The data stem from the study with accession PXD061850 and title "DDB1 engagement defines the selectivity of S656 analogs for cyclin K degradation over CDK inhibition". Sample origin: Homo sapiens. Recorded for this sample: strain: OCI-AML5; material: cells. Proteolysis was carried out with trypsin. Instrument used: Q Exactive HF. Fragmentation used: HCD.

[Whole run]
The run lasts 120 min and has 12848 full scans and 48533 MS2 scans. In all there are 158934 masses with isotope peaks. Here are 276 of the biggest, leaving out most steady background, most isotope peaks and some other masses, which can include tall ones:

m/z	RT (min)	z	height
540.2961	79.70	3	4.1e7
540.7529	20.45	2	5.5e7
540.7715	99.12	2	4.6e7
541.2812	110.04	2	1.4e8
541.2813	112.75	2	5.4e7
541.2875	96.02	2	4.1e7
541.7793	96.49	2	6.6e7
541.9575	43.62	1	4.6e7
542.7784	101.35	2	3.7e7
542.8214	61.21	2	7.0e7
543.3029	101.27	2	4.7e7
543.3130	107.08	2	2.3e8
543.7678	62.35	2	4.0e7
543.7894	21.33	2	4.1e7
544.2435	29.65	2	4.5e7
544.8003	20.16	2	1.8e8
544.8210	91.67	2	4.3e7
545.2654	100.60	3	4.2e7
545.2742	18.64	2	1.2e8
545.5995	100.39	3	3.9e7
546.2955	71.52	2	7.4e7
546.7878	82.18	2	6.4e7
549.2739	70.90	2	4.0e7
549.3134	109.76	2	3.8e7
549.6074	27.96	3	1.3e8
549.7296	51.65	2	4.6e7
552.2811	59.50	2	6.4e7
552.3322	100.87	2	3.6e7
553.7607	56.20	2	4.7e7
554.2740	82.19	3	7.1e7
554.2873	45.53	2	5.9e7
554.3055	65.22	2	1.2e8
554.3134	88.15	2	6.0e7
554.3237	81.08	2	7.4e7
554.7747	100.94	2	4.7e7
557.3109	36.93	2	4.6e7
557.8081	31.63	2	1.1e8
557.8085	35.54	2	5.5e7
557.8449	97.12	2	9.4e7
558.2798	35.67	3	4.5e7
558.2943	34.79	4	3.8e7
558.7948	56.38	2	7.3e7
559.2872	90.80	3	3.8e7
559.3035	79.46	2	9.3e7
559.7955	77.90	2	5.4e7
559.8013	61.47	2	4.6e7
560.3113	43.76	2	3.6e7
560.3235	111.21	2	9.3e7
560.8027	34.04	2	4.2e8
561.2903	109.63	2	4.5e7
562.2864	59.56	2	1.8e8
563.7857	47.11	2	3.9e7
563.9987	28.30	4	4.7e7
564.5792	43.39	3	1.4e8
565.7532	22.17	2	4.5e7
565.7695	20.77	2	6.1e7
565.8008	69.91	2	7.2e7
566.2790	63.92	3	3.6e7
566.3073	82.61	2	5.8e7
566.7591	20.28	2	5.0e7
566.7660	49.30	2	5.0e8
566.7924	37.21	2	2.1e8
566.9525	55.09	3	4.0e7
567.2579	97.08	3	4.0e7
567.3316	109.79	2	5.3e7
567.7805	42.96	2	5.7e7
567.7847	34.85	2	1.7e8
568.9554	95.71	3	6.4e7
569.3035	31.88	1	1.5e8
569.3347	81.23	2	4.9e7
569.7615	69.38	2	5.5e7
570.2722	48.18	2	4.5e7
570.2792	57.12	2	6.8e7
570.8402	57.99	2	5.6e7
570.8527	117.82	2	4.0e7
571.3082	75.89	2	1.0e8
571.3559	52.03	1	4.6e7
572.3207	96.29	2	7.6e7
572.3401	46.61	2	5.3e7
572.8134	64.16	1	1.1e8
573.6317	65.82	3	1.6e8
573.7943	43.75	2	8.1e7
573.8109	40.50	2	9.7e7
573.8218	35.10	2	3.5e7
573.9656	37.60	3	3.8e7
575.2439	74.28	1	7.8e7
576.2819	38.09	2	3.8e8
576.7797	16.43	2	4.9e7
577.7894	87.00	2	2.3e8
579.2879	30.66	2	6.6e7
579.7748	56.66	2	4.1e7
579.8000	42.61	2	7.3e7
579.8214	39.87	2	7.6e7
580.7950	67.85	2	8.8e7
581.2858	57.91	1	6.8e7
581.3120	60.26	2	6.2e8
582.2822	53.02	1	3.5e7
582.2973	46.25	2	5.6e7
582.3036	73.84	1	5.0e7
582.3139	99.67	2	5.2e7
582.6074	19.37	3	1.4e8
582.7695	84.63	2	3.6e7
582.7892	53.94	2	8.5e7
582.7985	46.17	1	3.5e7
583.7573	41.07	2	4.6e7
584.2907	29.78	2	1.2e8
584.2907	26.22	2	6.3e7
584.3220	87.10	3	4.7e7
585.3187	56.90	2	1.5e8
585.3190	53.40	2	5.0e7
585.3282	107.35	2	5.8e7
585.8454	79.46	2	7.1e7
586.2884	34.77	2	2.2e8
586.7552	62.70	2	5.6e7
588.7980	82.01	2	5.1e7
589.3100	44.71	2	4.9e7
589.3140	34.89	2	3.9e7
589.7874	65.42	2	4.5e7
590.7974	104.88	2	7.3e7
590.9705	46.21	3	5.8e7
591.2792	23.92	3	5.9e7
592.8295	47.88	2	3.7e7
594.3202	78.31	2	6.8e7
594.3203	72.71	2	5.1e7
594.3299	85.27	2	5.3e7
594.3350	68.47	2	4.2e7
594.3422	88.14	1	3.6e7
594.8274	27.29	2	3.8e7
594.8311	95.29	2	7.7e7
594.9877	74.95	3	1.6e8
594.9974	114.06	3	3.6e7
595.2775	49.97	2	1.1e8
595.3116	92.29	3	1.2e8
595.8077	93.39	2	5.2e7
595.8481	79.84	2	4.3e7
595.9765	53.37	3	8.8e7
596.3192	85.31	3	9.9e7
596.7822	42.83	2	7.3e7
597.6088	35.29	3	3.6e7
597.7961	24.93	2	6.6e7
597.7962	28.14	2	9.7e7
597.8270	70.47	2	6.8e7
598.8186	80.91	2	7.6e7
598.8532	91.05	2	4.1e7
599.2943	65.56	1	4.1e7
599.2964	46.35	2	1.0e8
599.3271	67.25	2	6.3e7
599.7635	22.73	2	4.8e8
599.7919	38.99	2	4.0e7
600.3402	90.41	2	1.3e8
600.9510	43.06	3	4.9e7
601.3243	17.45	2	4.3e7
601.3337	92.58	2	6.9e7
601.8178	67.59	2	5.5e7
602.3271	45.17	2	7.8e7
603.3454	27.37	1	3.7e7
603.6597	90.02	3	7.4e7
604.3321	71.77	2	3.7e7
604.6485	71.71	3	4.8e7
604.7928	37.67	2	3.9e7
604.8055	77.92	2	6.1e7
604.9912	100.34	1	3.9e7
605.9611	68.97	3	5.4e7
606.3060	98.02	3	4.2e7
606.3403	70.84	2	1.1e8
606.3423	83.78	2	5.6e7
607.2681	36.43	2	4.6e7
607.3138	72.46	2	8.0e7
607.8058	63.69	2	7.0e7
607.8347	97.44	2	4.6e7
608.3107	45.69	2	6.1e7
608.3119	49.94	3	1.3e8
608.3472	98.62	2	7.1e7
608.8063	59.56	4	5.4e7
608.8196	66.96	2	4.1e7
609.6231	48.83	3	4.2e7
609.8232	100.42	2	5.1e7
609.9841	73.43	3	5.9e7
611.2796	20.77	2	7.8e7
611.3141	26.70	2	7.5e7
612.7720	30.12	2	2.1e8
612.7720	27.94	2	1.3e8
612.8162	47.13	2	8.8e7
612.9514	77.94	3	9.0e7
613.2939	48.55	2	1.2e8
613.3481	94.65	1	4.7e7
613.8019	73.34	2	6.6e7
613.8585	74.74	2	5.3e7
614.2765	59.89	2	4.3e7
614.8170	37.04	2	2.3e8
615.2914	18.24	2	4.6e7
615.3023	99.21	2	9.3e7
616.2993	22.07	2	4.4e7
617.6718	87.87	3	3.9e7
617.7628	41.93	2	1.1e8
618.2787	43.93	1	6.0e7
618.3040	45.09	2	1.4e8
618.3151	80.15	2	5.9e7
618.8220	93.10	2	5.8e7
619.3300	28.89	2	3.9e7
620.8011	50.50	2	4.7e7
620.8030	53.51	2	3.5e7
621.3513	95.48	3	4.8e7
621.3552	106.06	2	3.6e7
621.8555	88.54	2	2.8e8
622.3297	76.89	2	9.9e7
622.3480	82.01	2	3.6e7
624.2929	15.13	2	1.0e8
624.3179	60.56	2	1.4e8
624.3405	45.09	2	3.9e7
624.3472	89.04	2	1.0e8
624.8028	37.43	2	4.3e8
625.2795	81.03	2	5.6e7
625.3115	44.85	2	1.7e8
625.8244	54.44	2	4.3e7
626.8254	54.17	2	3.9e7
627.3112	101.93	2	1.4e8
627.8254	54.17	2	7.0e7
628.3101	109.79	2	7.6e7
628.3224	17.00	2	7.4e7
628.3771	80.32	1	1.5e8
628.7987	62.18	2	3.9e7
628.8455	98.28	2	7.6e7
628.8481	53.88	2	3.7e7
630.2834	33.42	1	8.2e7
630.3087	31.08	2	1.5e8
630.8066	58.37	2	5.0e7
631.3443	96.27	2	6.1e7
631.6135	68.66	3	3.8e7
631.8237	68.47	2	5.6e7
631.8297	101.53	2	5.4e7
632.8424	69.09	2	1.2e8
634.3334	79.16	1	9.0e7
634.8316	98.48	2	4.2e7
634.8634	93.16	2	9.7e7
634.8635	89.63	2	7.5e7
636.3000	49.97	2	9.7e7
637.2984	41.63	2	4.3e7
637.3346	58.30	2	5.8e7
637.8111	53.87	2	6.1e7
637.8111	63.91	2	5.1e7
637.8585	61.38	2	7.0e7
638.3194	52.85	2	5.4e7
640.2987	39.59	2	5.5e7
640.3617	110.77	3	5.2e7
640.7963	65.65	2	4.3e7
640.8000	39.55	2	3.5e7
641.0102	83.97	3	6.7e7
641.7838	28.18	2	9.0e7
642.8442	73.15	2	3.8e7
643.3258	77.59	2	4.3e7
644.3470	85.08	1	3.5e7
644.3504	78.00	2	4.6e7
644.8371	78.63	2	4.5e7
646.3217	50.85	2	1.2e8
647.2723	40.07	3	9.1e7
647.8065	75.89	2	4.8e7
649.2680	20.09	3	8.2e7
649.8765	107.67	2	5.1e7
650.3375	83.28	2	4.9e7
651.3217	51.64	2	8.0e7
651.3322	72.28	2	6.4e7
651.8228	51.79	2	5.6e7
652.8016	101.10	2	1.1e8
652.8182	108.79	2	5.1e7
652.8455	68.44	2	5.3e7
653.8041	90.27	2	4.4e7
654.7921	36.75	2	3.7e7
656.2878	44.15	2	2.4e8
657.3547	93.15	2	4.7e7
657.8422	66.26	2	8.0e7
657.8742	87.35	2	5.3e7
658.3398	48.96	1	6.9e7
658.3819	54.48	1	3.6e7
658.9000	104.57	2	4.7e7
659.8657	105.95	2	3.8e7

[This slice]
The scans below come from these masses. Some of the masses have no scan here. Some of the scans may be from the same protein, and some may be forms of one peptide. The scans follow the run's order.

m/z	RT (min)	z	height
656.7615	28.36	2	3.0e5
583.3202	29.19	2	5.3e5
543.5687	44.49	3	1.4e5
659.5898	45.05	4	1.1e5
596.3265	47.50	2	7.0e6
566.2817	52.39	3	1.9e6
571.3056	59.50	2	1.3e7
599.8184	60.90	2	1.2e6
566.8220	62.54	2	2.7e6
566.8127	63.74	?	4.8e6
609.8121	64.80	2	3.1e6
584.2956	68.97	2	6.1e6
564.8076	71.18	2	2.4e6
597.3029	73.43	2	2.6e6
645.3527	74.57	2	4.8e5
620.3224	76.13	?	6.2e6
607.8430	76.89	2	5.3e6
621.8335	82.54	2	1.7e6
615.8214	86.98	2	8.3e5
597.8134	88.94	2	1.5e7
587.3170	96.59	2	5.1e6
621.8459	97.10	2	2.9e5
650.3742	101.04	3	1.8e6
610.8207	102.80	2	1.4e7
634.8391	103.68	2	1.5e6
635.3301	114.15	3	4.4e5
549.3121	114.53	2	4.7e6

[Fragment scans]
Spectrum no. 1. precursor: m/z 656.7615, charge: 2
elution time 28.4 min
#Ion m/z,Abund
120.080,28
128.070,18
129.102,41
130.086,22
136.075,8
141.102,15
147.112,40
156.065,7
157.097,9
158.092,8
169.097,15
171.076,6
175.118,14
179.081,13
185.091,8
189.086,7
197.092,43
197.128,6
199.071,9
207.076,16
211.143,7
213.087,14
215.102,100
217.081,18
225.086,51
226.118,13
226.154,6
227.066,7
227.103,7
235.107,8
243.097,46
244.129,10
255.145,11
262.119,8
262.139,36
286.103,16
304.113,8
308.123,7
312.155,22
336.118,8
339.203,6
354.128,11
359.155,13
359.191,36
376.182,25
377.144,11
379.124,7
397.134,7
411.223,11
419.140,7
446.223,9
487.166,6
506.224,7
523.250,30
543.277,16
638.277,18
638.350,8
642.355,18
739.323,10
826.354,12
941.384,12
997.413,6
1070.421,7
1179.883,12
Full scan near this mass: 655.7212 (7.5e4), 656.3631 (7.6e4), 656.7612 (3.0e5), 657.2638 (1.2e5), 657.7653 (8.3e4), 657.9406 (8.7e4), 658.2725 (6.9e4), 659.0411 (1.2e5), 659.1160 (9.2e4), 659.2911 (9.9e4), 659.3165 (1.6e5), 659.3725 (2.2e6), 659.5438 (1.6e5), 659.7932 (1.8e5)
Candidates, best first:
#1 (+26)-ESEDSTDFNDK (90%)
From: Small ribosomal subunit protein uS2m (MRPS2, Q9Y399)
What each peak is: 120.080: immonium F, 128.070: a1, 129.102: y1-18, 130.086: y1-17, 147.112: y1, 156.065: b1, 171.076: internal-ST-18, 189.086: internal-ST, 199.071: internal-SE-18, 215.102: a2, 217.081: internal-SE, 225.086: b2-18, 243.097: b2, 244.129: y2-18, 262.119: internal-FN, 262.139: y2, 286.103: internal-DST-18, 304.113: internal-DST, 354.128: b3-18, 359.155: y3-17, 376.182: y3, 377.144: internal-DFN, 419.140: internal-SEDS, 487.166: b4, 506.224: y4-17, 523.250: y4, 638.277: y5, 739.323: y6, 826.354: y7, 941.384: y8, 1070.421: y9

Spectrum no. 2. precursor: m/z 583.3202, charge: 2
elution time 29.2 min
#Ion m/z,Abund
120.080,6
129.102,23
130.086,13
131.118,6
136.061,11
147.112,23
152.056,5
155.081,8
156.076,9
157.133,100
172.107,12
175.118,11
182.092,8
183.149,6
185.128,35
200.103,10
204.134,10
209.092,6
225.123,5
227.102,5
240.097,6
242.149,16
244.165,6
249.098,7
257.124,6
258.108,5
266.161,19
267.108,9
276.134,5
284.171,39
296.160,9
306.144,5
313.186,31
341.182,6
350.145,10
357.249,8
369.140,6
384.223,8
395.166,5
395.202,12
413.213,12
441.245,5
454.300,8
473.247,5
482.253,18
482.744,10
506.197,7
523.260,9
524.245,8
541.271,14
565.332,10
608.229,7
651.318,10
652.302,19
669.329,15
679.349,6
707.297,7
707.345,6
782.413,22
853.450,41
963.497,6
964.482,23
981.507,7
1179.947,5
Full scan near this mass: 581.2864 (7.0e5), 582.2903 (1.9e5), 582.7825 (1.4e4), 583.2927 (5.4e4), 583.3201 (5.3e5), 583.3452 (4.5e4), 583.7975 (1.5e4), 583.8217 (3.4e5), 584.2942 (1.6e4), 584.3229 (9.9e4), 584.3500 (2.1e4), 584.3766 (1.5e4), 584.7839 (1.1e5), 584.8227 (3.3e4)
Candidates, best first:
#1 ALQALQQEHK (99%)
From: Vacuolar protein-sorting-associated protein 25 (VPS25, Q9BRG1)
What each peak is: 129.102: y1-18, 130.086: y1-17, 147.112: y1, 157.133: a2, 172.107: internal-QA-28, 185.128: b2, 200.103: internal-QA, 240.097: internal-QE-18, 242.149: internal-LQ, 249.098: internal-EH-18, 257.124: internal-QQ, 258.108: internal-QE, 266.161: y2-18, 267.108: internal-EH, 284.171: y2, 296.160: b3-17, 313.186: b3, 384.223: b4, 395.166: internal-QEH, 395.202: y3-18, 413.213: y3, 441.245: internal-QALQ, 482.253: y8-18^2, 482.744: y8-17^2, 523.260: y4-18, 524.245: y4-17, 541.271: y4, 651.318: y5-18, 652.302: y5-17, 669.329: y5, 782.413: y6, 853.450: y7, 963.497: y8-18, 964.482: y8-17, 981.507: y8

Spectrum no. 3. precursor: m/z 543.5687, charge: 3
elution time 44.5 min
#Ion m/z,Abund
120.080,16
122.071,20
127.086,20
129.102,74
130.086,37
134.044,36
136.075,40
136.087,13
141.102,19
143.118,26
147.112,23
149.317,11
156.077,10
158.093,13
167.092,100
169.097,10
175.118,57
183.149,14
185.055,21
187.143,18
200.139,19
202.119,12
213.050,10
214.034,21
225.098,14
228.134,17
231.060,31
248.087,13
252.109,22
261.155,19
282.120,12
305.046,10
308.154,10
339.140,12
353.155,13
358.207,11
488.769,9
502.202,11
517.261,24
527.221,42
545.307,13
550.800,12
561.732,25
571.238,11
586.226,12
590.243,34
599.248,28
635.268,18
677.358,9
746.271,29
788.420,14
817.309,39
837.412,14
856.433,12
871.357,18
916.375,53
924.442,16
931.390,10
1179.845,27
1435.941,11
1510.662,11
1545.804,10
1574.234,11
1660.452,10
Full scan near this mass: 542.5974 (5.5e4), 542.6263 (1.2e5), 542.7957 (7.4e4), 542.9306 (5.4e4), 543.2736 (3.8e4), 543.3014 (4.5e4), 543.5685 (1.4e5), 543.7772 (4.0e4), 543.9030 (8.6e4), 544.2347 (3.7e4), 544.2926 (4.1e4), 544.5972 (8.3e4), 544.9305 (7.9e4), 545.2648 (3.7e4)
Candidates, best first:
#1 (cam)-HGSYEDAVHSGALND (50%)
#2 H(cam)GSYEDAVHSGALND (25%)
From: T-complex protein 1 subunit alpha (TCP1, P17987), if the peptide is right
What each peak is (best match): 134.044: y1, 136.075: immonium Y, 167.092: a1, 231.060: y2-17, 248.087: y2, 252.109: b2, 282.120: internal-HSG, 339.140: b3, 353.155: internal-HSGA, 502.202: b4, 527.221: b9^2, 561.732: b10-18^2, 590.243: b11-18^2, 599.248: b11^2, 746.271: b6, 817.309: b7, 916.375: b8

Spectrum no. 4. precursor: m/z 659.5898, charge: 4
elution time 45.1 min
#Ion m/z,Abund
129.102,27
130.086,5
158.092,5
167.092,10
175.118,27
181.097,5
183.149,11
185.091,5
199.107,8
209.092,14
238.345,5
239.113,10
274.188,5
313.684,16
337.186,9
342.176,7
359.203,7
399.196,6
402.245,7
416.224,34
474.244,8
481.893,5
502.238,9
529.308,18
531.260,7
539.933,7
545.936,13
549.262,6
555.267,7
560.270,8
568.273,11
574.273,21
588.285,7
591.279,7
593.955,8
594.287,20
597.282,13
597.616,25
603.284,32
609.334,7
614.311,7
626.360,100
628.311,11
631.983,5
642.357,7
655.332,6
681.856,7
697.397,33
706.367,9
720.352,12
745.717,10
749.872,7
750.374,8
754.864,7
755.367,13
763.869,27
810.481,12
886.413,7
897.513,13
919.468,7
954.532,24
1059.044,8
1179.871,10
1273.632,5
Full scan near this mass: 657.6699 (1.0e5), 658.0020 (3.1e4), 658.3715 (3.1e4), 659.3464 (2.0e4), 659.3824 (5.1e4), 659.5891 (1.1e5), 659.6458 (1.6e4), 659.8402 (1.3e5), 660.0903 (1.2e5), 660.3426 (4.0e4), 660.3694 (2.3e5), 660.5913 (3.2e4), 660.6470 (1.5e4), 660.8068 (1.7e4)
Candidates, best first:
#1 EPGVHTGSSRPPAPSSHGSLAPLGPSR (90%)
From: PHD and RING finger domain-containing protein 1 (PHRF1, Q9P1Y6)
What each peak is: 158.092: y1-17, 175.118: y1, 185.091: internal-PS, 199.107: a2, 209.092: b2-18, 239.113: internal-HT, 313.684: y6^2, 342.176: y3-17, 359.203: y3, 399.196: y4-17, 416.224: y4, 502.238: b5-18, 529.308: y5, 603.284: b6-18, 609.334: y6-17, 626.360: y6, 628.311: b13-18^2, 655.332: precursor-17^4, 681.856: y14^2, 697.397: y7, 720.352: b15-18^2, 763.869: b16-18^2, 810.481: y8, 897.513: y9, 954.532: y10, 1273.632: b13

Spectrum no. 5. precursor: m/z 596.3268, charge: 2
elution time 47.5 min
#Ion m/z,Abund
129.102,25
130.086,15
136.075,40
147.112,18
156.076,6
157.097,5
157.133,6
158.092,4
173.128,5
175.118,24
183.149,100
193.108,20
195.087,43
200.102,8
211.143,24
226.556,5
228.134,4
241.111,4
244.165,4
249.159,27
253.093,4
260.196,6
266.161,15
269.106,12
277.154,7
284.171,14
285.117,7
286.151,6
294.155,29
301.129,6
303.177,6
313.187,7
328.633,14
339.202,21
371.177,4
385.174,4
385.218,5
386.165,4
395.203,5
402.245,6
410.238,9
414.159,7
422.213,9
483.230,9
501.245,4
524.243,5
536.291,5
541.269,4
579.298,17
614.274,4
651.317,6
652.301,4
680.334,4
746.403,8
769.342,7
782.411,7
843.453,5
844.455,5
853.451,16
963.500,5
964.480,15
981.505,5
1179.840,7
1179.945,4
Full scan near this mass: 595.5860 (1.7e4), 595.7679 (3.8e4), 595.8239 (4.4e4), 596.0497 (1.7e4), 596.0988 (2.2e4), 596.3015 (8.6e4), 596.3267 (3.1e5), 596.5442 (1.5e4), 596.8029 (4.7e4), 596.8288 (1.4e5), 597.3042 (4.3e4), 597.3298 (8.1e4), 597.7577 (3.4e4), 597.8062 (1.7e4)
Compared with scan 2, the neutral mass is about 26.01 Da heavier. The peaks in common include that scan's y1, y2, y4, y6, y7 and y8. Moved by the same mass: that scan's b2 to 211.143, b3 to 339.202, b4 to 410.238.
Candidates, best first:
#1 (+26)-ALQALQQEHK (85%)
From: Vacuolar protein-sorting-associated protein 25 (VPS25, Q9BRG1)
What each peak is: 129.102: y1-18, 130.086: y1-17, 147.112: y1, 183.149: a2, 211.143: b2, 266.161: y2-18, 284.171: y2, 313.187: internal-LQA, 339.202: b3, 386.165: internal-QQE, 395.203: y3-18, 410.238: b4, 524.243: y4-17, 541.269: y4, 651.317: y5-18, 652.301: y5-17, 782.411: y6, 853.451: y7, 963.500: y8-18, 964.480: y8-17, 981.505: y8

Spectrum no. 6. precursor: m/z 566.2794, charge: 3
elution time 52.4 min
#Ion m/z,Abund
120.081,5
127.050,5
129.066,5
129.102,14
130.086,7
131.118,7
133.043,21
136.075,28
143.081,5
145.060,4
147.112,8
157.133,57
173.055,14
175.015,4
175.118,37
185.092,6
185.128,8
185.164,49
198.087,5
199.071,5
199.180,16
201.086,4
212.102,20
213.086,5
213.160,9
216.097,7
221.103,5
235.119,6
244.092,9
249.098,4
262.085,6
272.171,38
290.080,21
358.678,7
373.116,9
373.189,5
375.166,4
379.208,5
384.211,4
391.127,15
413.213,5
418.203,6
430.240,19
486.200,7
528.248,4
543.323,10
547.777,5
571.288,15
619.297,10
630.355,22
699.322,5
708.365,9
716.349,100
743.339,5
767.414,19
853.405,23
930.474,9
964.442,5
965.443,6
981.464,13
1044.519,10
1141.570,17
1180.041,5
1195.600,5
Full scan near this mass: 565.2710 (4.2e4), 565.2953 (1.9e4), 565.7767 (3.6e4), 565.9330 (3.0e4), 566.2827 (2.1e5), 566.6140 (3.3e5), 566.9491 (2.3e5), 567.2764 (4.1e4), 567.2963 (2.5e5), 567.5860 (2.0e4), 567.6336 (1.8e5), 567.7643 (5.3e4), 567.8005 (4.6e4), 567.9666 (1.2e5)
Candidates, best first:
#1 VLC(cam)ETLQHPGC(cam)NIR (99%)
From: NACHT, LRR and PYD domains-containing protein 3 (NLRP3, Q96P20)
What each peak is: 133.043: immonium C(cam), 175.118: y1, 185.164: a2, 213.160: b2, 358.678: y6^2, 373.116: internal-C(cam)ET-18, 373.189: b3, 379.208: internal-LQH, 391.127: internal-C(cam)ET, 547.777: y9^2, 619.297: y5, 699.322: y6-17, 716.349: y6, 853.405: y7, 1195.600: y10

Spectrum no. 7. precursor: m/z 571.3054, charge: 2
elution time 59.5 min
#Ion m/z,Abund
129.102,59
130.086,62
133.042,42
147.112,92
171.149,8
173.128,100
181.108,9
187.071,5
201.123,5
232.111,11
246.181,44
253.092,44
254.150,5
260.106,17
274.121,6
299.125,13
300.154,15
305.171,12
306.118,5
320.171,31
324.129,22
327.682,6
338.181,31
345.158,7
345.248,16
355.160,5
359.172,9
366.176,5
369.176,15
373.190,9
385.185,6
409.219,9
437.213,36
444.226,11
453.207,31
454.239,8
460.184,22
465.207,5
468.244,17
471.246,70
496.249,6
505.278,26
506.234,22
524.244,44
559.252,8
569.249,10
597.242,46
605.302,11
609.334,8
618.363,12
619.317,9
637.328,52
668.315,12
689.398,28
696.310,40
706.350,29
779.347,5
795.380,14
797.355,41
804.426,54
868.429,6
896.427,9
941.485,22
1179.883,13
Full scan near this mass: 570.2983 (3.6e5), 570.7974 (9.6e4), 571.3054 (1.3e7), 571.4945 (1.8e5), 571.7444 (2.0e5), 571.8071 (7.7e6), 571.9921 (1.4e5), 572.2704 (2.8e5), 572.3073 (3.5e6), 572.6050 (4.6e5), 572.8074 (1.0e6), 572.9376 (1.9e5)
Candidates, best first:
#1 SLHDALC(cam)VVK (99%)
From: T-complex protein 1 subunit alpha (TCP1, P17987)
What each peak is: 129.102: y1-18, 130.086: y1-17, 133.042: immonium C(cam), 147.112: y1, 173.128: a2, 187.071: internal-DA, 201.123: b2, 232.111: internal-C(cam)V-28, 246.181: y2, 253.092: internal-HD, 260.106: internal-C(cam)V, 274.121: internal-LC(cam), 300.154: internal-DAL, 320.171: b3-18, 324.129: internal-HDA, 338.181: b3, 345.158: internal-ALC(cam), 345.248: y3, 359.172: internal-C(cam)VV, 366.176: internal-LHD, 373.190: internal-LC(cam)V, 437.213: internal-LHDA, 444.226: internal-ALC(cam)V, 453.207: b4, 460.184: internal-DALC(cam), 471.246: y8^2, 496.249: a5, 505.278: y4, 506.234: b5-18, 524.244: b5, 609.334: a6, 618.363: y5, 619.317: b6-18, 637.328: b6, 689.398: y6, 779.347: b7-18, 797.355: b7, 804.426: y7, 868.429: a8, 896.427: b8, 941.485: y8

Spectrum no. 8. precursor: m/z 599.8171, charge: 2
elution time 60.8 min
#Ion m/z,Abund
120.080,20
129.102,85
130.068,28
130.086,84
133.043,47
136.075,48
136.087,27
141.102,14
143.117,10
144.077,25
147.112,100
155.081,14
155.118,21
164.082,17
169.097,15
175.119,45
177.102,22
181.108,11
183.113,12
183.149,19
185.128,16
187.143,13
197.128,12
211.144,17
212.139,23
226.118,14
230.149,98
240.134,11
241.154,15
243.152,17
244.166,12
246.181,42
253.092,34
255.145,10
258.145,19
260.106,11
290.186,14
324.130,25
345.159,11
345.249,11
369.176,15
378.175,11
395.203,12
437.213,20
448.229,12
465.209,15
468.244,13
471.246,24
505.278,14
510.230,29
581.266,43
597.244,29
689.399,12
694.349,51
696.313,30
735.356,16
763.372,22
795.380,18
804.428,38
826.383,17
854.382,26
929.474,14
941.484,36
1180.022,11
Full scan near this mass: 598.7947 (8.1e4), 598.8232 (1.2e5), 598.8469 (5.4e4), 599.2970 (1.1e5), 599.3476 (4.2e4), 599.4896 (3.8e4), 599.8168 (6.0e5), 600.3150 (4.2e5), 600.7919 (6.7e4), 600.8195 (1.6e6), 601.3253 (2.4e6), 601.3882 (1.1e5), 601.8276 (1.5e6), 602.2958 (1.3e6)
Compared with scan 7, the neutral mass is about 57.02 Da heavier. Shared peaks include scan 7's y1, y2, y3, y4, y6, y7, y8 and y8^2. Shifted by that mass: that scan's b2 to 258.145, b3 to 395.203, b4 to 510.230, b5 to 581.266, b6 to 694.349.
Candidates, best first:
#1 (cam)-SLHDALC(cam)VVK (75%)
From: T-complex protein 1 subunit alpha (TCP1, P17987), if the peptide is right
What each peak is: 129.102: y1-18, 130.086: y1-17, 133.043: immonium C(cam), 147.112: y1, 185.128: internal-AL, 230.149: a2, 240.134: b2-18, 246.181: y2, 253.092: internal-HD, 258.145: b2, 260.106: internal-C(cam)V, 324.130: internal-HDA, 345.159: internal-ALC(cam), 345.249: y3, 395.203: b3, 437.213: internal-LHDA, 471.246: y8^2, 505.278: y4, 510.230: b4, 581.266: b5, 689.399: y6, 694.349: b6, 804.428: y7, 826.383: a7, 854.382: b7, 941.484: y8

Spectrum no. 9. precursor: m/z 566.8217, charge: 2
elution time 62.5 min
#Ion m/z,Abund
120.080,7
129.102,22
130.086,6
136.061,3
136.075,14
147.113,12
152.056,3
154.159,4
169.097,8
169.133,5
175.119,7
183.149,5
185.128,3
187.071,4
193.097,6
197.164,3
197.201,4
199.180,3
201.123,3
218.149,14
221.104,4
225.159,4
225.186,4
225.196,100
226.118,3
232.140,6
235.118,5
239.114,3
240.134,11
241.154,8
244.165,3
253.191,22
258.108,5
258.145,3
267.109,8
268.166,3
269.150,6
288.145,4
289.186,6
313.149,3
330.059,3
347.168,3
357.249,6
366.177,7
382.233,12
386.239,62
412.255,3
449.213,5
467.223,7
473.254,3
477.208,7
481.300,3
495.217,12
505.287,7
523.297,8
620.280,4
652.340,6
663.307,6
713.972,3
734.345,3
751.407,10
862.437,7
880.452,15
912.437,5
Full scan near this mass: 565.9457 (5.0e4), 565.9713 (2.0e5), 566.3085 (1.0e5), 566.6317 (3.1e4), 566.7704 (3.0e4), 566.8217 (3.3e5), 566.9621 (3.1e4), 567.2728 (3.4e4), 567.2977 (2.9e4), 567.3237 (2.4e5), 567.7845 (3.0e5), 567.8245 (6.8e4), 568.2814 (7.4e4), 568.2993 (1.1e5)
Candidates, best first:
#1 (+26)-LLEVEHPAAK (90%)
From: T-complex protein 1 subunit alpha (TCP1, P17987)
What each peak is: 129.102: y1-18, 130.086: y1-17, 147.113: y1, 169.097: internal-PA, 201.123: y2-17, 218.149: y2, 225.196: a2, 235.118: internal-HP, 239.114: internal-EH-28, 240.134: internal-PAA, 253.191: b2, 267.109: internal-EH, 289.186: y3, 366.177: internal-VEH, 382.233: b3, 386.239: y4, 481.300: b4, 495.217: internal-EVEH, 523.297: y5, 652.340: y6, 751.407: y7, 862.437: y8-18, 880.452: y8

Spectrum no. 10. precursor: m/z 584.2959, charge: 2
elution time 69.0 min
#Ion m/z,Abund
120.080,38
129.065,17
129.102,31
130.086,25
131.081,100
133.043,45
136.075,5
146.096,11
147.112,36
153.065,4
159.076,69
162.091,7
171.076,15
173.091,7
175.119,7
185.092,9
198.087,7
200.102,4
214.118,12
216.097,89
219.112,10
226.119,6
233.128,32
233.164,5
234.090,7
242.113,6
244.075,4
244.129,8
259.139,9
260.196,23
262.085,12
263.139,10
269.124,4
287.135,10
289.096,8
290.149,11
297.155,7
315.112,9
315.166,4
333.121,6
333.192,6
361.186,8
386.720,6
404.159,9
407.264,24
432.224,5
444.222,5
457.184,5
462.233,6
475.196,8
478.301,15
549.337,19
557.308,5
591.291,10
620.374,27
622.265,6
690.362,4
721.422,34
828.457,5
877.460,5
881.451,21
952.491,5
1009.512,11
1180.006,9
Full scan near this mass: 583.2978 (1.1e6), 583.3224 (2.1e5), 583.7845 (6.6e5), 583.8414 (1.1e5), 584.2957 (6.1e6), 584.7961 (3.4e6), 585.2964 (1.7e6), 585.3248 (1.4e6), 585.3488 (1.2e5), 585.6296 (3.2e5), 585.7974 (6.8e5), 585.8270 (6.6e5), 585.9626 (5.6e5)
Candidates, best first:
#1 SAGAC(cam)TAAAFLK (99%)
From: Cytosol aminopeptidase (LAP3, P28838)
What each peak is: 120.080: immonium F, 129.065: internal-AG, 129.102: y1-18, 130.086: y1-17, 131.081: a2, 133.043: immonium C(cam), 147.112: y1, 159.076: b2, 173.091: internal-TA, 198.087: b3-18, 200.102: internal-AGA, 214.118: internal-AAA, 216.097: b3, 219.112: internal-AF, 226.119: internal-TAA-18, 234.090: internal-C(cam)T-28, 244.075: internal-C(cam)T-18, 244.129: internal-TAA, 259.139: a4, 260.196: y2, 262.085: internal-C(cam)T, 269.124: b4-18, 287.135: b4, 289.096: internal-GAC(cam), 290.149: internal-AAF, 315.112: internal-AC(cam)T-18, 315.166: internal-TAAA, 333.121: internal-AC(cam)T, 361.186: internal-AAAF, 404.159: internal-AC(cam)TA, 407.264: y3, 432.224: y8-18^2, 478.301: y4, 549.337: y5, 620.374: y6, 721.422: y7, 881.451: y8, 952.491: y9, 1009.512: y10

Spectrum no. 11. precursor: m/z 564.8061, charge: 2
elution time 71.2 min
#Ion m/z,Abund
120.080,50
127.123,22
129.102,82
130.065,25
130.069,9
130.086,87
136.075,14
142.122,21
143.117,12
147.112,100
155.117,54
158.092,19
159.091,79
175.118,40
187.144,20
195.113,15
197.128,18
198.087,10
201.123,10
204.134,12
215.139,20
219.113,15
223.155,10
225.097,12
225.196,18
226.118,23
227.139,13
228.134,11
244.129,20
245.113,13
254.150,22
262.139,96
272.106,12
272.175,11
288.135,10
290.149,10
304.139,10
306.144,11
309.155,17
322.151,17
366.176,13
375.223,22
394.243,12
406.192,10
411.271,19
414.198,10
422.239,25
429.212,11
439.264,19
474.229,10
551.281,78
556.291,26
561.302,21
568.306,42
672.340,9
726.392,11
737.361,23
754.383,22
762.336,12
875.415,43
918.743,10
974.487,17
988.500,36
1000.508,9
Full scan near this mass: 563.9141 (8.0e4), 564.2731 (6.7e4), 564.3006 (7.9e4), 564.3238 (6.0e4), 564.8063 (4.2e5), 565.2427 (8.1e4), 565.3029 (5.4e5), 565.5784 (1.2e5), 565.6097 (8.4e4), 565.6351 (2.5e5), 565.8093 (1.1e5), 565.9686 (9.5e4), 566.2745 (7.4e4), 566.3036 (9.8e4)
Candidates, best first:
#1 (+26)-KGNLEWLDK (90%)
From: Vacuolar protein-sorting-associated protein 25 (VPS25, Q9BRG1)
What each peak is: 127.123: a1, 129.102: y1-18, 130.086: y1-17, 147.112: y1, 155.117: b1, 159.091: immonium W, 195.113: b2-17, 228.134: internal-NL, 244.129: y2-18, 245.113: y2-17, 262.139: y2, 309.155: b3-17, 375.223: y3, 411.271: a4, 414.198: internal-GNLE, 422.239: b4-17, 429.212: internal-LEW, 439.264: b4, 551.281: b5-17, 556.291: precursor-17^2, 561.302: y4, 568.306: b5, 672.340: y5-18, 726.392: a6, 737.361: b6-17, 754.383: b6, 974.487: y8

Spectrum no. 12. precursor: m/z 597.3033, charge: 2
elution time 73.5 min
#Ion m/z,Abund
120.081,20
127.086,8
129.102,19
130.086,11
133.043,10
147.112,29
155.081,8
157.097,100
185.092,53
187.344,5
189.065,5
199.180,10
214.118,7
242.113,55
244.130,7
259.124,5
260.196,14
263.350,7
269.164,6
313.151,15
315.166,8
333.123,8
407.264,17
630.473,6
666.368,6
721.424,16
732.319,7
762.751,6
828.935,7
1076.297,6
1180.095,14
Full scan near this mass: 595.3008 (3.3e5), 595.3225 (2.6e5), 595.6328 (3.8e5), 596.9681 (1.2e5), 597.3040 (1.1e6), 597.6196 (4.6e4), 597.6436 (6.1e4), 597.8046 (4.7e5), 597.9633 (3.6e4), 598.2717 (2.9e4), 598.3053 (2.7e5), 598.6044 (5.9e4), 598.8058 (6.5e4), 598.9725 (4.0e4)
Against scan 10, this peptide measures about 26.01 Da heavier. The peaks in common include that scan's y1, y2, y3 and y7. Moved by the same mass: scan 10's b2 to 185.092, b3 to 242.113, b4 to 313.151.
Candidates, best first:
#1 (+26)-SAGAC(cam)TAAAFLK (90%)
From: Cytosol aminopeptidase (LAP3, P28838)
What each peak is: 120.081: immonium F, 129.102: y1-18, 130.086: y1-17, 133.043: immonium C(cam), 147.112: y1, 157.097: a2, 185.092: b2, 214.118: a3, 242.113: b3, 244.130: internal-TAA, 260.196: y2, 313.151: b4, 315.166: internal-TAAA, 333.123: internal-AC(cam)T, 407.264: y3, 721.424: y7

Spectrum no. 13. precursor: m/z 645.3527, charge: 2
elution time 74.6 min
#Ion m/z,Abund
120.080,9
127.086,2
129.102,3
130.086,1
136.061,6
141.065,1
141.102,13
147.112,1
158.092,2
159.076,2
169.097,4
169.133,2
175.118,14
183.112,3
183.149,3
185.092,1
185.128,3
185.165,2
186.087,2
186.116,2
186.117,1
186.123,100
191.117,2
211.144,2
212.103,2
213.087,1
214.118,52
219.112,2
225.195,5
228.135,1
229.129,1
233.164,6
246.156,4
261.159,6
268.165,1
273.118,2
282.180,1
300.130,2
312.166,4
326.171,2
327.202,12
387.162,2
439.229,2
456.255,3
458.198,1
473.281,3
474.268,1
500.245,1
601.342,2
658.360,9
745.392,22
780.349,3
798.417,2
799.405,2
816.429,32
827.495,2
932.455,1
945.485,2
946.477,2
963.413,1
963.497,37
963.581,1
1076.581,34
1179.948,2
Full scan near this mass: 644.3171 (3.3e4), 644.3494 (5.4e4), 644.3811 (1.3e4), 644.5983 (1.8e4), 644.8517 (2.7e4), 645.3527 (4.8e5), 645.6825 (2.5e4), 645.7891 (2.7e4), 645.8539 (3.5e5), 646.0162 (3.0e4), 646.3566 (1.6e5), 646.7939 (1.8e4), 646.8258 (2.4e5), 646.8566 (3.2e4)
Candidates, best first:
#1 (cam)-GVLFASGQNLAR (70%)
From: Cytosol aminopeptidase (LAP3, P28838), if the peptide is right
What each peak is: 120.080: immonium F, 141.065: internal-AS-18, 158.092: y1-17, 159.076: internal-AS, 175.118: y1, 185.128: internal-LA, 186.087: internal-GQ, 186.123: a2, 191.117: internal-FA-28, 214.118: b2, 219.112: internal-FA, 228.135: internal-NL, 229.129: y2-17, 233.164: internal-LF-28, 246.156: y2, 261.159: internal-LF, 273.118: internal-SGQ, 300.130: internal-GQN, 327.202: b3, 387.162: internal-SGQN, 456.255: b4-18, 473.281: y4, 474.268: b4, 601.342: y5, 658.360: y6, 745.392: y7, 798.417: y8-18, 799.405: b8-18, 816.429: y8, 945.485: y9-18, 946.477: y9-17, 963.497: y9, 1076.581: y10

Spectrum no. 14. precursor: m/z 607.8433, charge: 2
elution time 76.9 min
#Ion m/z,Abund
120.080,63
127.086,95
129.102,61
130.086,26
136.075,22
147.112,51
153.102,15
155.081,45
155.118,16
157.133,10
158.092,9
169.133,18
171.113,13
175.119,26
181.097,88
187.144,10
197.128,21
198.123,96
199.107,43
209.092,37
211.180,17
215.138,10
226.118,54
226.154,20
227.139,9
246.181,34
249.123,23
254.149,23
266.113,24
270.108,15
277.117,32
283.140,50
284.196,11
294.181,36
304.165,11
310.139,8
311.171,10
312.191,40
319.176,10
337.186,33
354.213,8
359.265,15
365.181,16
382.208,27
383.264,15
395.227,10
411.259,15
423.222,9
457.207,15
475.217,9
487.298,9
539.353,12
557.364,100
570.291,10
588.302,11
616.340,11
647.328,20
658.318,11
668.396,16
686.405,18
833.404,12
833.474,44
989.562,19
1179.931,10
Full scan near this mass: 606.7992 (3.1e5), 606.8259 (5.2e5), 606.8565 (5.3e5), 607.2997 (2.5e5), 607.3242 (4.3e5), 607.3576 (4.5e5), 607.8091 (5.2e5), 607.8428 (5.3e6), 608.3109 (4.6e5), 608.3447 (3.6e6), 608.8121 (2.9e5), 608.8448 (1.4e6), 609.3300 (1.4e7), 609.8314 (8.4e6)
Candidates, best first:
#1 (+26)-QAGVFEPTIVK (90%)
From: T-complex protein 1 subunit alpha (TCP1, P17987)
What each peak is: 120.080: immonium F, 127.086: a1, 129.102: y1-18, 130.086: y1-17, 147.112: y1, 155.081: b1, 171.113: internal-PT-28, 181.097: internal-PT-18, 187.144: internal-TI-28, 197.128: internal-TI-18, 198.123: a2, 199.107: internal-PT, 209.092: b2-17, 215.138: internal-TI, 226.118: b2, 246.181: y2, 249.123: internal-FE-28, 266.113: b3-17, 277.117: internal-FE, 283.140: b3, 294.181: internal-PTI-18, 304.165: internal-GVF, 312.191: internal-PTI, 354.213: a4, 359.265: y3, 365.181: b4-17, 382.208: b4, 411.259: internal-PTIV, 475.217: internal-FEPT, 539.353: y5-18, 557.364: y5, 658.318: b6, 668.396: y6-18, 686.405: y6, 833.474: y7, 989.562: y9

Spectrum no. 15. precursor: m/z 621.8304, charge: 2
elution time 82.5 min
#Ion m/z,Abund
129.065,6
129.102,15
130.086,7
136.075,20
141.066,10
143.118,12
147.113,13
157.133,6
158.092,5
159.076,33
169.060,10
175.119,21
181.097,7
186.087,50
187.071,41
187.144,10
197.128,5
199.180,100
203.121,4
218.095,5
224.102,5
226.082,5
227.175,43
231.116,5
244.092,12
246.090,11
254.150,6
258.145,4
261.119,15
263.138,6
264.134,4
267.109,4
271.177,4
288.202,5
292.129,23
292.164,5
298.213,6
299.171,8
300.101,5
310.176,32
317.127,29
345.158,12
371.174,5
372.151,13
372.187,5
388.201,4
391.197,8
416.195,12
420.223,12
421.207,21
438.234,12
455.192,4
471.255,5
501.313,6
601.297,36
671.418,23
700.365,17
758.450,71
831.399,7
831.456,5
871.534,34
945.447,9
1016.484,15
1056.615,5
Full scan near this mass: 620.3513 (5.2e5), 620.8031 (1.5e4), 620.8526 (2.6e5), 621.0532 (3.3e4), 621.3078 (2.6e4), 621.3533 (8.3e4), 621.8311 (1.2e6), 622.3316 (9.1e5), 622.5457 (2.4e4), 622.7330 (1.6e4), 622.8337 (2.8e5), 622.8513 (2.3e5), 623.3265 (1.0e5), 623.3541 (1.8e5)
Candidates, best first:
#1 LLANMVYQYK (99%)
From: Proteasome subunit beta type-5 (PSMB5, P28074)
What each peak is: 129.102: y1-18, 130.086: y1-17, 136.075: immonium Y, 147.113: y1, 199.180: a2, 227.175: b2, 292.164: y2-18, 298.213: b3, 299.171: internal-LAN, 310.176: y2, 317.127: internal-ANM, 345.158: internal-NMV, 391.197: internal-VYQ, 416.195: internal-ANMV, 420.223: y3-18, 421.207: y3-17, 438.234: y3, 455.192: internal-YQY, 601.297: y4, 700.365: y5, 831.399: y6, 945.447: y7, 1016.484: y8
Probably co-isolated: DAGQISGLNVLR (2+), giving 175.119: y1, 187.071: b2, 244.092: b3, 288.202: y2, 372.151: b4, 501.313: y4, 671.418: y6, 758.450: y7, 871.534: y8, 1056.615: y10

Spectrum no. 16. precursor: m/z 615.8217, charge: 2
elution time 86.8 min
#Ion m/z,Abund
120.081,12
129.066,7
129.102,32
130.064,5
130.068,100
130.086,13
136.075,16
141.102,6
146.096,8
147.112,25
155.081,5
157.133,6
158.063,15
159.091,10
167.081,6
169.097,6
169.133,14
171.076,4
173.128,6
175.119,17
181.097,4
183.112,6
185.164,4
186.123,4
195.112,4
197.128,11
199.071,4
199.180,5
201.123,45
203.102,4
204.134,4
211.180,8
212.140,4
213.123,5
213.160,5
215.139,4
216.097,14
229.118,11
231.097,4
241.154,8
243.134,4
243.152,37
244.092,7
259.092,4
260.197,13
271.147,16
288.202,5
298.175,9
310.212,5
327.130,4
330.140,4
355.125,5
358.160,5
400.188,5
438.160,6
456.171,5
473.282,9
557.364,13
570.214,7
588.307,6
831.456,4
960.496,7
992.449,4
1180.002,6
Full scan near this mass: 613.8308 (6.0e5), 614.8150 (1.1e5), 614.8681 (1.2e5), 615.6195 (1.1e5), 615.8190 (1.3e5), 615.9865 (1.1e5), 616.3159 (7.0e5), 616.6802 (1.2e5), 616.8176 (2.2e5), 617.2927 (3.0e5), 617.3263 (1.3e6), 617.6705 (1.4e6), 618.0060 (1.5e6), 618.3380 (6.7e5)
Candidates, best first:
#1 (+26)-MLEENTNILK (90%)
From: Tropomodulin-3 (TMOD3, Q9NYL9)
What each peak is: 129.102: y1-18, 130.068: a1, 130.086: y1-17, 147.112: y1, 158.063: b1, 243.152: a2, 260.197: y2, 271.147: b2, 330.140: internal-NTN, 400.188: b3, 831.456: y7, 960.496: y8

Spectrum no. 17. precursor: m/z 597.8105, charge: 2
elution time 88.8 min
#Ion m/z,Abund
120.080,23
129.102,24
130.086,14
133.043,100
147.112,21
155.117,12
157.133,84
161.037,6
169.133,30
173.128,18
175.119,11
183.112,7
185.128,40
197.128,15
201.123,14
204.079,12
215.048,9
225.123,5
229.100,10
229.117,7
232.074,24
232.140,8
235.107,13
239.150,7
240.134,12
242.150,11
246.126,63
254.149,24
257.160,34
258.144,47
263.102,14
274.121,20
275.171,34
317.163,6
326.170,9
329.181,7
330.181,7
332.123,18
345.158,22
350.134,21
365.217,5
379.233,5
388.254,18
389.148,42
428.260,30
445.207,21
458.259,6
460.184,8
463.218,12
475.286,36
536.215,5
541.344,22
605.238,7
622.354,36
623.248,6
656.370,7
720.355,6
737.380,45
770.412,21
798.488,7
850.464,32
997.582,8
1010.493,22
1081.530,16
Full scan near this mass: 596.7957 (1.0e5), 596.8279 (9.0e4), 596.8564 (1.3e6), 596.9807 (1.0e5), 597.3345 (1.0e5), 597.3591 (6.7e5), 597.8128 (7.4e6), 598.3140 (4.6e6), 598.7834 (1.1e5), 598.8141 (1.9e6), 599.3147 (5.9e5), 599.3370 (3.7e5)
Candidates, best first:
#1 IAC(cam)LDFSLQK (99%)
From: T-complex protein 1 subunit alpha (TCP1, P17987)
What each peak is: 120.080: immonium F, 129.102: y1-18, 130.086: y1-17, 133.043: immonium C(cam), 147.112: y1, 157.133: a2, 185.128: b2, 257.160: y2-18, 258.144: y2-17, 275.171: y2, 317.163: a3, 329.181: internal-SLQ, 332.123: internal-DFS-18, 345.158: b3, 350.134: internal-DFS, 388.254: y3, 389.148: internal-C(cam)LD, 458.259: y4-17, 460.184: internal-AC(cam)LD, 463.218: internal-LDFS, 475.286: y4, 536.215: internal-C(cam)LDF, 622.354: y5, 720.355: y6-17, 737.380: y6, 850.464: y7, 1010.493: y8, 1081.530: y9

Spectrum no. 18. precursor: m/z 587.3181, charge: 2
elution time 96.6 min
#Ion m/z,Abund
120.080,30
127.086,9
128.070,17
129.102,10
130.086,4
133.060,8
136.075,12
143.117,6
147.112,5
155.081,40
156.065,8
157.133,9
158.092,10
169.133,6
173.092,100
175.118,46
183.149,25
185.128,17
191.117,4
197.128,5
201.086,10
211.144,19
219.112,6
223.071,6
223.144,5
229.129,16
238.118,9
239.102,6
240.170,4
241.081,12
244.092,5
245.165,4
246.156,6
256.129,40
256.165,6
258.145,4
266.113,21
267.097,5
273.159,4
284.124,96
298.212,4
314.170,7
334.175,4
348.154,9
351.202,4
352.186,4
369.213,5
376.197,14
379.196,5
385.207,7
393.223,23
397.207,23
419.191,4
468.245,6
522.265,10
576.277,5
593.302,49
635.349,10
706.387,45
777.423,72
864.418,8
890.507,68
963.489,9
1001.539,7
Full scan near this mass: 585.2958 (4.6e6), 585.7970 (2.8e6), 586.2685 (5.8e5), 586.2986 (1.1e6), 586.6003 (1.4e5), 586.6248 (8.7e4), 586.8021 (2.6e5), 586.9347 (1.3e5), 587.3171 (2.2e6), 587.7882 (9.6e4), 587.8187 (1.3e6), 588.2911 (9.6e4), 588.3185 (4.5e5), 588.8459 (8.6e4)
Candidates, best first:
#1 (+26)-EQLAIAEFAR (90%)
From: T-complex protein 1 subunit alpha (TCP1, P17987)
What each peak is: 120.080: immonium F, 128.070: a1, 156.065: b1, 157.133: internal-LA-28, 158.092: y1-17, 173.092: internal-AE-28, 175.118: y1, 185.128: internal-LA, 191.117: internal-FA-28, 201.086: internal-AE, 219.112: internal-FA, 229.129: y2-17, 246.156: y2, 256.129: a2, 256.165: internal-AIA, 266.113: b2-18, 267.097: b2-17, 284.124: b2, 298.212: internal-LAI, 314.170: internal-IAE, 348.154: internal-AEF, 369.213: a3, 376.197: y3-17, 379.196: b3-18, 385.207: internal-AIAE, 393.223: y3, 397.207: b3, 419.191: internal-AEFA, 468.245: b4, 522.265: y4, 576.277: y5-17, 593.302: y5, 706.387: y6, 777.423: y7, 890.507: y8, 1001.539: y9-17

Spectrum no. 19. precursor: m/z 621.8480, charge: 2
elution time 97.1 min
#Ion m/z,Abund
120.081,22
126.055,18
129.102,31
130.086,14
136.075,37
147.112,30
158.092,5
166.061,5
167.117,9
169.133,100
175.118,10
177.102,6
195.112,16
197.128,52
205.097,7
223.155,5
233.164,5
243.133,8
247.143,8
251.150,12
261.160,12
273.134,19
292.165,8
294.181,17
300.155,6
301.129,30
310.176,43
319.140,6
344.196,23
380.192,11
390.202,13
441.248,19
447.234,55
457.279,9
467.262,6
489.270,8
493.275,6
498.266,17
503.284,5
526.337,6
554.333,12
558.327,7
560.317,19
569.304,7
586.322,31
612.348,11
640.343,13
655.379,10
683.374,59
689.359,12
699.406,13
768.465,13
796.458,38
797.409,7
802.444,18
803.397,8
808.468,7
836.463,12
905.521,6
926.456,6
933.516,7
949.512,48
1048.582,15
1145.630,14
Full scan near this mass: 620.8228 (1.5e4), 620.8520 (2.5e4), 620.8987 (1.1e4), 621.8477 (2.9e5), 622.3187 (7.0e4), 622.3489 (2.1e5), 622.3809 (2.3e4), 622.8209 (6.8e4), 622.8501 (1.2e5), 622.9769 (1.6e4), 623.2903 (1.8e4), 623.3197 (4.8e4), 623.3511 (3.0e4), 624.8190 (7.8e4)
Candidates, best first:
#1 PPVFLEIHYK (99%)
From: Cytosol aminopeptidase (LAP3, P28838)
What each peak is: 120.081: immonium F, 129.102: y1-18, 130.086: y1-17, 136.075: immonium Y, 147.112: y1, 167.117: a2, 169.133: internal-PV-28, 177.102: b2-18, 195.112: b2, 197.128: internal-PV, 223.155: internal-IH-28, 233.164: internal-FL-28, 243.133: internal-LE, 247.143: internal-VF, 251.150: internal-IH, 261.160: internal-FL, 273.134: internal-HY-28, 292.165: y2-18, 294.181: b3, 301.129: internal-HY, 310.176: y2, 344.196: internal-PVF, 380.192: internal-EIH, 390.202: internal-FLE, 441.248: b4, 447.234: y3, 457.279: internal-PVFL, 467.262: b8^2, 489.270: internal-VFLE, 493.275: internal-LEIH, 503.284: internal-FLEI, 526.337: a5, 554.333: b5, 560.317: y4, 586.322: internal-PVFLE, 655.379: a6, 683.374: b6, 689.359: y5, 699.406: internal-PVFLEI, 768.465: a7, 796.458: b7, 802.444: y6, 905.521: a8, 933.516: b8, 949.512: y7, 1048.582: y8, 1145.630: y9

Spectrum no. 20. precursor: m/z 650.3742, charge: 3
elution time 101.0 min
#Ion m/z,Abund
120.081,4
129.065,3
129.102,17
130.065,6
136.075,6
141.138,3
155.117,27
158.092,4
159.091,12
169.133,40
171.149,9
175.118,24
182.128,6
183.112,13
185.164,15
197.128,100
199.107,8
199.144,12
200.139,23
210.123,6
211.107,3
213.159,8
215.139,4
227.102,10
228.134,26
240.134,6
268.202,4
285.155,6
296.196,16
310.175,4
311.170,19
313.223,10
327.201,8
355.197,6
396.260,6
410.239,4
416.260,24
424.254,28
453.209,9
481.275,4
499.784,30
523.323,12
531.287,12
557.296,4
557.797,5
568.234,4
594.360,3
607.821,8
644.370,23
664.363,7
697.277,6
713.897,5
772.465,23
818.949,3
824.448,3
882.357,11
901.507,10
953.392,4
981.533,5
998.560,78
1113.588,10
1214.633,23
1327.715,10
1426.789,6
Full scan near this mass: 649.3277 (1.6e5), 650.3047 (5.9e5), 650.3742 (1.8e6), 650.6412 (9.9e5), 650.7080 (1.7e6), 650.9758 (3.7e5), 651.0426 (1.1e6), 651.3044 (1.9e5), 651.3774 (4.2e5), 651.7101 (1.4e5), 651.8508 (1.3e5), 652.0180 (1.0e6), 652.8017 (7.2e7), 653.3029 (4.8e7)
Candidates, best first:
#1 (+26)-LGVQVVITDPEKLDQIR (90%)
From: T-complex protein 1 subunit alpha (TCP1, P17987)
What each peak is: 158.092: y1-17, 169.133: a2, 171.149: internal-VV-28, 175.118: y1, 185.164: internal-VI-28, 197.128: b2, 199.107: internal-PE-28, 199.144: internal-VV, 200.139: internal-VQ-28, 213.159: internal-VI, 215.139: internal-IT, 227.102: internal-PE, 228.134: internal-VQ, 268.202: a3, 285.155: internal-GVQ, 296.196: b3, 327.201: internal-VQV, 355.197: internal-PEK, 396.260: a4, 416.260: y3, 424.254: b4, 499.784: y8^2, 523.323: b5, 531.287: y4, 557.296: y9^2, 557.797: y9^2 13C, 607.821: y10^2, 644.370: y5, 664.363: y11^2, 713.897: y12^2, 772.465: y6, 818.949: y14-17^2, 901.507: y7, 981.533: y8-17, 998.560: y8, 1113.588: y9, 1214.633: y10, 1327.715: y11, 1426.789: y12

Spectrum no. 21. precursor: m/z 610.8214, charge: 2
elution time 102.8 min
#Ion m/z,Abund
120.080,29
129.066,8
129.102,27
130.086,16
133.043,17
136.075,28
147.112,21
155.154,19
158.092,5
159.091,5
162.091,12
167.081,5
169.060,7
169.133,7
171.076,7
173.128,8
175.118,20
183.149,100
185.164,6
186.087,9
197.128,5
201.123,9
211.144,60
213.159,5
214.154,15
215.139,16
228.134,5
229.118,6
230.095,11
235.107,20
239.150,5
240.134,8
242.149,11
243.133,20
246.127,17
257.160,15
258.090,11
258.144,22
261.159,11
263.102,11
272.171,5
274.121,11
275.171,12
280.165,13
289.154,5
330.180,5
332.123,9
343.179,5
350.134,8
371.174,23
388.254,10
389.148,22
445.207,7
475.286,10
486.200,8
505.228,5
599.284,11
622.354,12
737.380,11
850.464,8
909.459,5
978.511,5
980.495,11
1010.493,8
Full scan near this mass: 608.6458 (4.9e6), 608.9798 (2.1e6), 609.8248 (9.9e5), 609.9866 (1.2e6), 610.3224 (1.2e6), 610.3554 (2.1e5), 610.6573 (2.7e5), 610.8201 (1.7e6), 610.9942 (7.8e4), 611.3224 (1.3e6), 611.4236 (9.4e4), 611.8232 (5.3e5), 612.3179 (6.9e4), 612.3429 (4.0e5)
Relative to scan 17, this peptide measures about 26.02 Da heavier. Shared peaks include that scan's y1, y2, y3, y4, y5, y6, y7 and y8. Shifted by that mass: scan 17's b2 to 211.144, b3 to 371.174.
Candidates, best first:
#1 (+26)-IAC(cam)LDFSLQK (85%)
From: T-complex protein 1 subunit alpha (TCP1, P17987)
What each peak is: 120.080: immonium F, 129.102: y1-18, 130.086: y1-17, 133.043: immonium C(cam), 147.112: y1, 173.128: internal-SL-28, 183.149: a2, 201.123: internal-SL, 211.144: b2, 214.154: internal-LQ-28, 229.118: internal-LD, 235.107: internal-FS, 242.149: internal-LQ, 246.127: internal-C(cam)L-28, 257.160: y2-18, 258.144: y2-17, 263.102: internal-DF, 274.121: internal-C(cam)L, 275.171: y2, 332.123: internal-DFS-18, 343.179: a3, 350.134: internal-DFS, 371.174: b3, 388.254: y3, 389.148: internal-C(cam)LD, 475.286: y4, 599.284: b5, 622.354: y5, 737.380: y6, 850.464: y7, 1010.493: y8

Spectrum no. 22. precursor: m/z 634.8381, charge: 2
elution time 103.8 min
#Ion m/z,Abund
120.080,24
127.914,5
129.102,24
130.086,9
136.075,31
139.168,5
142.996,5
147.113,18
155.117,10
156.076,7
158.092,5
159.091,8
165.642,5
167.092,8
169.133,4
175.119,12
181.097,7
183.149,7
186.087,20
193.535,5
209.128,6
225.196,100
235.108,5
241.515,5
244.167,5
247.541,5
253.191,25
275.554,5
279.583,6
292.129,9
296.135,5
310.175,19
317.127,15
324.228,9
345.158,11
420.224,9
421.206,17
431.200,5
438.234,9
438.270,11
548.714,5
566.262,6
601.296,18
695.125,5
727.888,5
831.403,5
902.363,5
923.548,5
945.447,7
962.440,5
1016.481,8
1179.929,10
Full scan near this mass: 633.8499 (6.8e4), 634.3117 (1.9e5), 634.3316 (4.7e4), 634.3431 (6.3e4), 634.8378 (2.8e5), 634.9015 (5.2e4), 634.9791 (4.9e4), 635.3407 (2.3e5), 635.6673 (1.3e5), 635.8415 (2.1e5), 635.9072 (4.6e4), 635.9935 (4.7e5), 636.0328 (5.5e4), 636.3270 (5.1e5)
Against scan 15, this peptide measures about 26.02 Da heavier. Shared peaks include that scan's y1, y2, y3, y4, y6, y7 and y8. Moved by the same mass: scan 15's b2 to 253.191, b3 to 324.228.
Candidates, best first:
#1 (+26)-LLANMVYQYK (85%)
From: Proteasome subunit beta type-5 (PSMB5, P28074)
What each peak is: 129.102: y1-18, 130.086: y1-17, 136.075: immonium Y, 147.113: y1, 158.092: internal-AN-28, 186.087: internal-AN, 225.196: a2, 253.191: b2, 292.129: internal-YQ, 310.175: y2, 317.127: internal-ANM, 324.228: b3, 345.158: internal-NMV, 420.224: y3-18, 421.206: y3-17, 438.234: y3, 438.270: b4, 601.296: y4, 831.403: y6, 945.447: y7, 1016.481: y8

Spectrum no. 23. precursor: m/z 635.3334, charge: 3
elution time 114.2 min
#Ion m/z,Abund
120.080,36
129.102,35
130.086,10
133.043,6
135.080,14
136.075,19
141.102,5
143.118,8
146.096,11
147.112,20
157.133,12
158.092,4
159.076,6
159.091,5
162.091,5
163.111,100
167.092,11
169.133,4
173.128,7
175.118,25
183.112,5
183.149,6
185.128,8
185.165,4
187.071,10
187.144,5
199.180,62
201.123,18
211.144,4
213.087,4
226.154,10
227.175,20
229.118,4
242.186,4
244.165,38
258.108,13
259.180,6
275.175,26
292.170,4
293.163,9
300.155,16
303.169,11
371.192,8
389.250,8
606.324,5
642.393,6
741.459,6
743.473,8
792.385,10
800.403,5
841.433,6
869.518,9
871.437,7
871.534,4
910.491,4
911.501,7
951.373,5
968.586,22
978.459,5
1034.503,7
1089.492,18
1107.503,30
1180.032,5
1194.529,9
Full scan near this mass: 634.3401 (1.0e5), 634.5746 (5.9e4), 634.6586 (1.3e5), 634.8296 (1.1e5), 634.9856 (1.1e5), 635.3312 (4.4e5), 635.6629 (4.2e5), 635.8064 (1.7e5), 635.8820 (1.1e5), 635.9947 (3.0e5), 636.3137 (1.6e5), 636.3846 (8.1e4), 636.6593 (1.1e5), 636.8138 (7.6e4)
Candidates, best first:
#1 LILADALC(cam)YAH(cam)TFNPK (90%)
From: Cytosol aminopeptidase (LAP3, P28838)
What each peak is: 120.080: immonium F, 129.102: y1-18, 130.086: y1-17, 133.043: immonium C(cam), 136.075: immonium Y, 147.112: y1, 199.180: a2, 226.154: y2-18, 227.175: b2, 244.165: y2, 258.108: internal-ADA, 300.155: internal-LAD, 371.192: internal-LADA, 606.324: y5, 800.403: y6, 871.437: y7, 1034.503: y8, 1194.529: y9

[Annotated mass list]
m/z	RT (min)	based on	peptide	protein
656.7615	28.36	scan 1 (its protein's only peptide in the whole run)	(+26)-ESEDSTDFNDK	MRPS2 (rests on one peptide)
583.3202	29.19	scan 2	ALQALQQEHK	VPS25
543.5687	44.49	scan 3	(cam)-HGSYEDAVHSGALND (only a guess)	TCP1, if the peptide is right
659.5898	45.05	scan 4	EPGVHTGSSRPPAPSSHGSLAPLGPSR	PHRF1
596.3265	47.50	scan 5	(+26)-ALQALQQEHK	VPS25
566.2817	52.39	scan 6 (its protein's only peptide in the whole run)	VLC(cam)ETLQHPGC(cam)NIR	NLRP3 (rests on one peptide)
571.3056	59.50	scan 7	SLHDALC(cam)VVK	TCP1
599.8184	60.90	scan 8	(cam)-SLHDALC(cam)VVK (uncertain)	TCP1, if the peptide is right
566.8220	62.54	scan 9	(+26)-LLEVEHPAAK	TCP1
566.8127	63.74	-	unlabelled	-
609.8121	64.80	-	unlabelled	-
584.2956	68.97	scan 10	SAGAC(cam)TAAAFLK	LAP3
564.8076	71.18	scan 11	(+26)-KGNLEWLDK	VPS25
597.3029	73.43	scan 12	(+26)-SAGAC(cam)TAAAFLK	LAP3
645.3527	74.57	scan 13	(cam)-GVLFASGQNLAR (uncertain)	LAP3, if the peptide is right
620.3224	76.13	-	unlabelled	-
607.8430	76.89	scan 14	(+26)-QAGVFEPTIVK	TCP1
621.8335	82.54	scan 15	LLANMVYQYK	PSMB5
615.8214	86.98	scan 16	(+26)-MLEENTNILK	TMOD3
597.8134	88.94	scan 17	IAC(cam)LDFSLQK	TCP1
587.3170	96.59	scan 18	(+26)-EQLAIAEFAR	TCP1
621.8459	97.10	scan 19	PPVFLEIHYK	LAP3
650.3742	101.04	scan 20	(+26)-LGVQVVITDPEKLDQIR	TCP1
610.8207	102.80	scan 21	(+26)-IAC(cam)LDFSLQK	TCP1
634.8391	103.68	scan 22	(+26)-LLANMVYQYK	PSMB5
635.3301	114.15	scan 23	LILADALC(cam)YAH(cam)TFNPK	LAP3
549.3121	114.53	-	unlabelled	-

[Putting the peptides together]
- Scans 2, 5 and 11: 2 peptides of Vacuolar protein-sorting-associated protein 25 (VPS25, Q9BRG1). These scans cover residues 84-92 and 152-161 of its 176 residues.
- Scans 7, 9, 14, 17, 18, 20 and 21: 6 peptides of T-complex protein 1 subunit alpha (TCP1, P17987). These scans cover residues 64-73, 234-243, 248-264, 391-400, 434-443 and 500-510 of its 556 residues. Scans 3 and 8 may belong here too.
- Scans 10, 12, 19 and 23: 3 peptides of Cytosol aminopeptidase (LAP3, P28838). These scans cover residues 258-267, 369-384 and 458-469 of its 519 residues. Scan 13 may belong here too.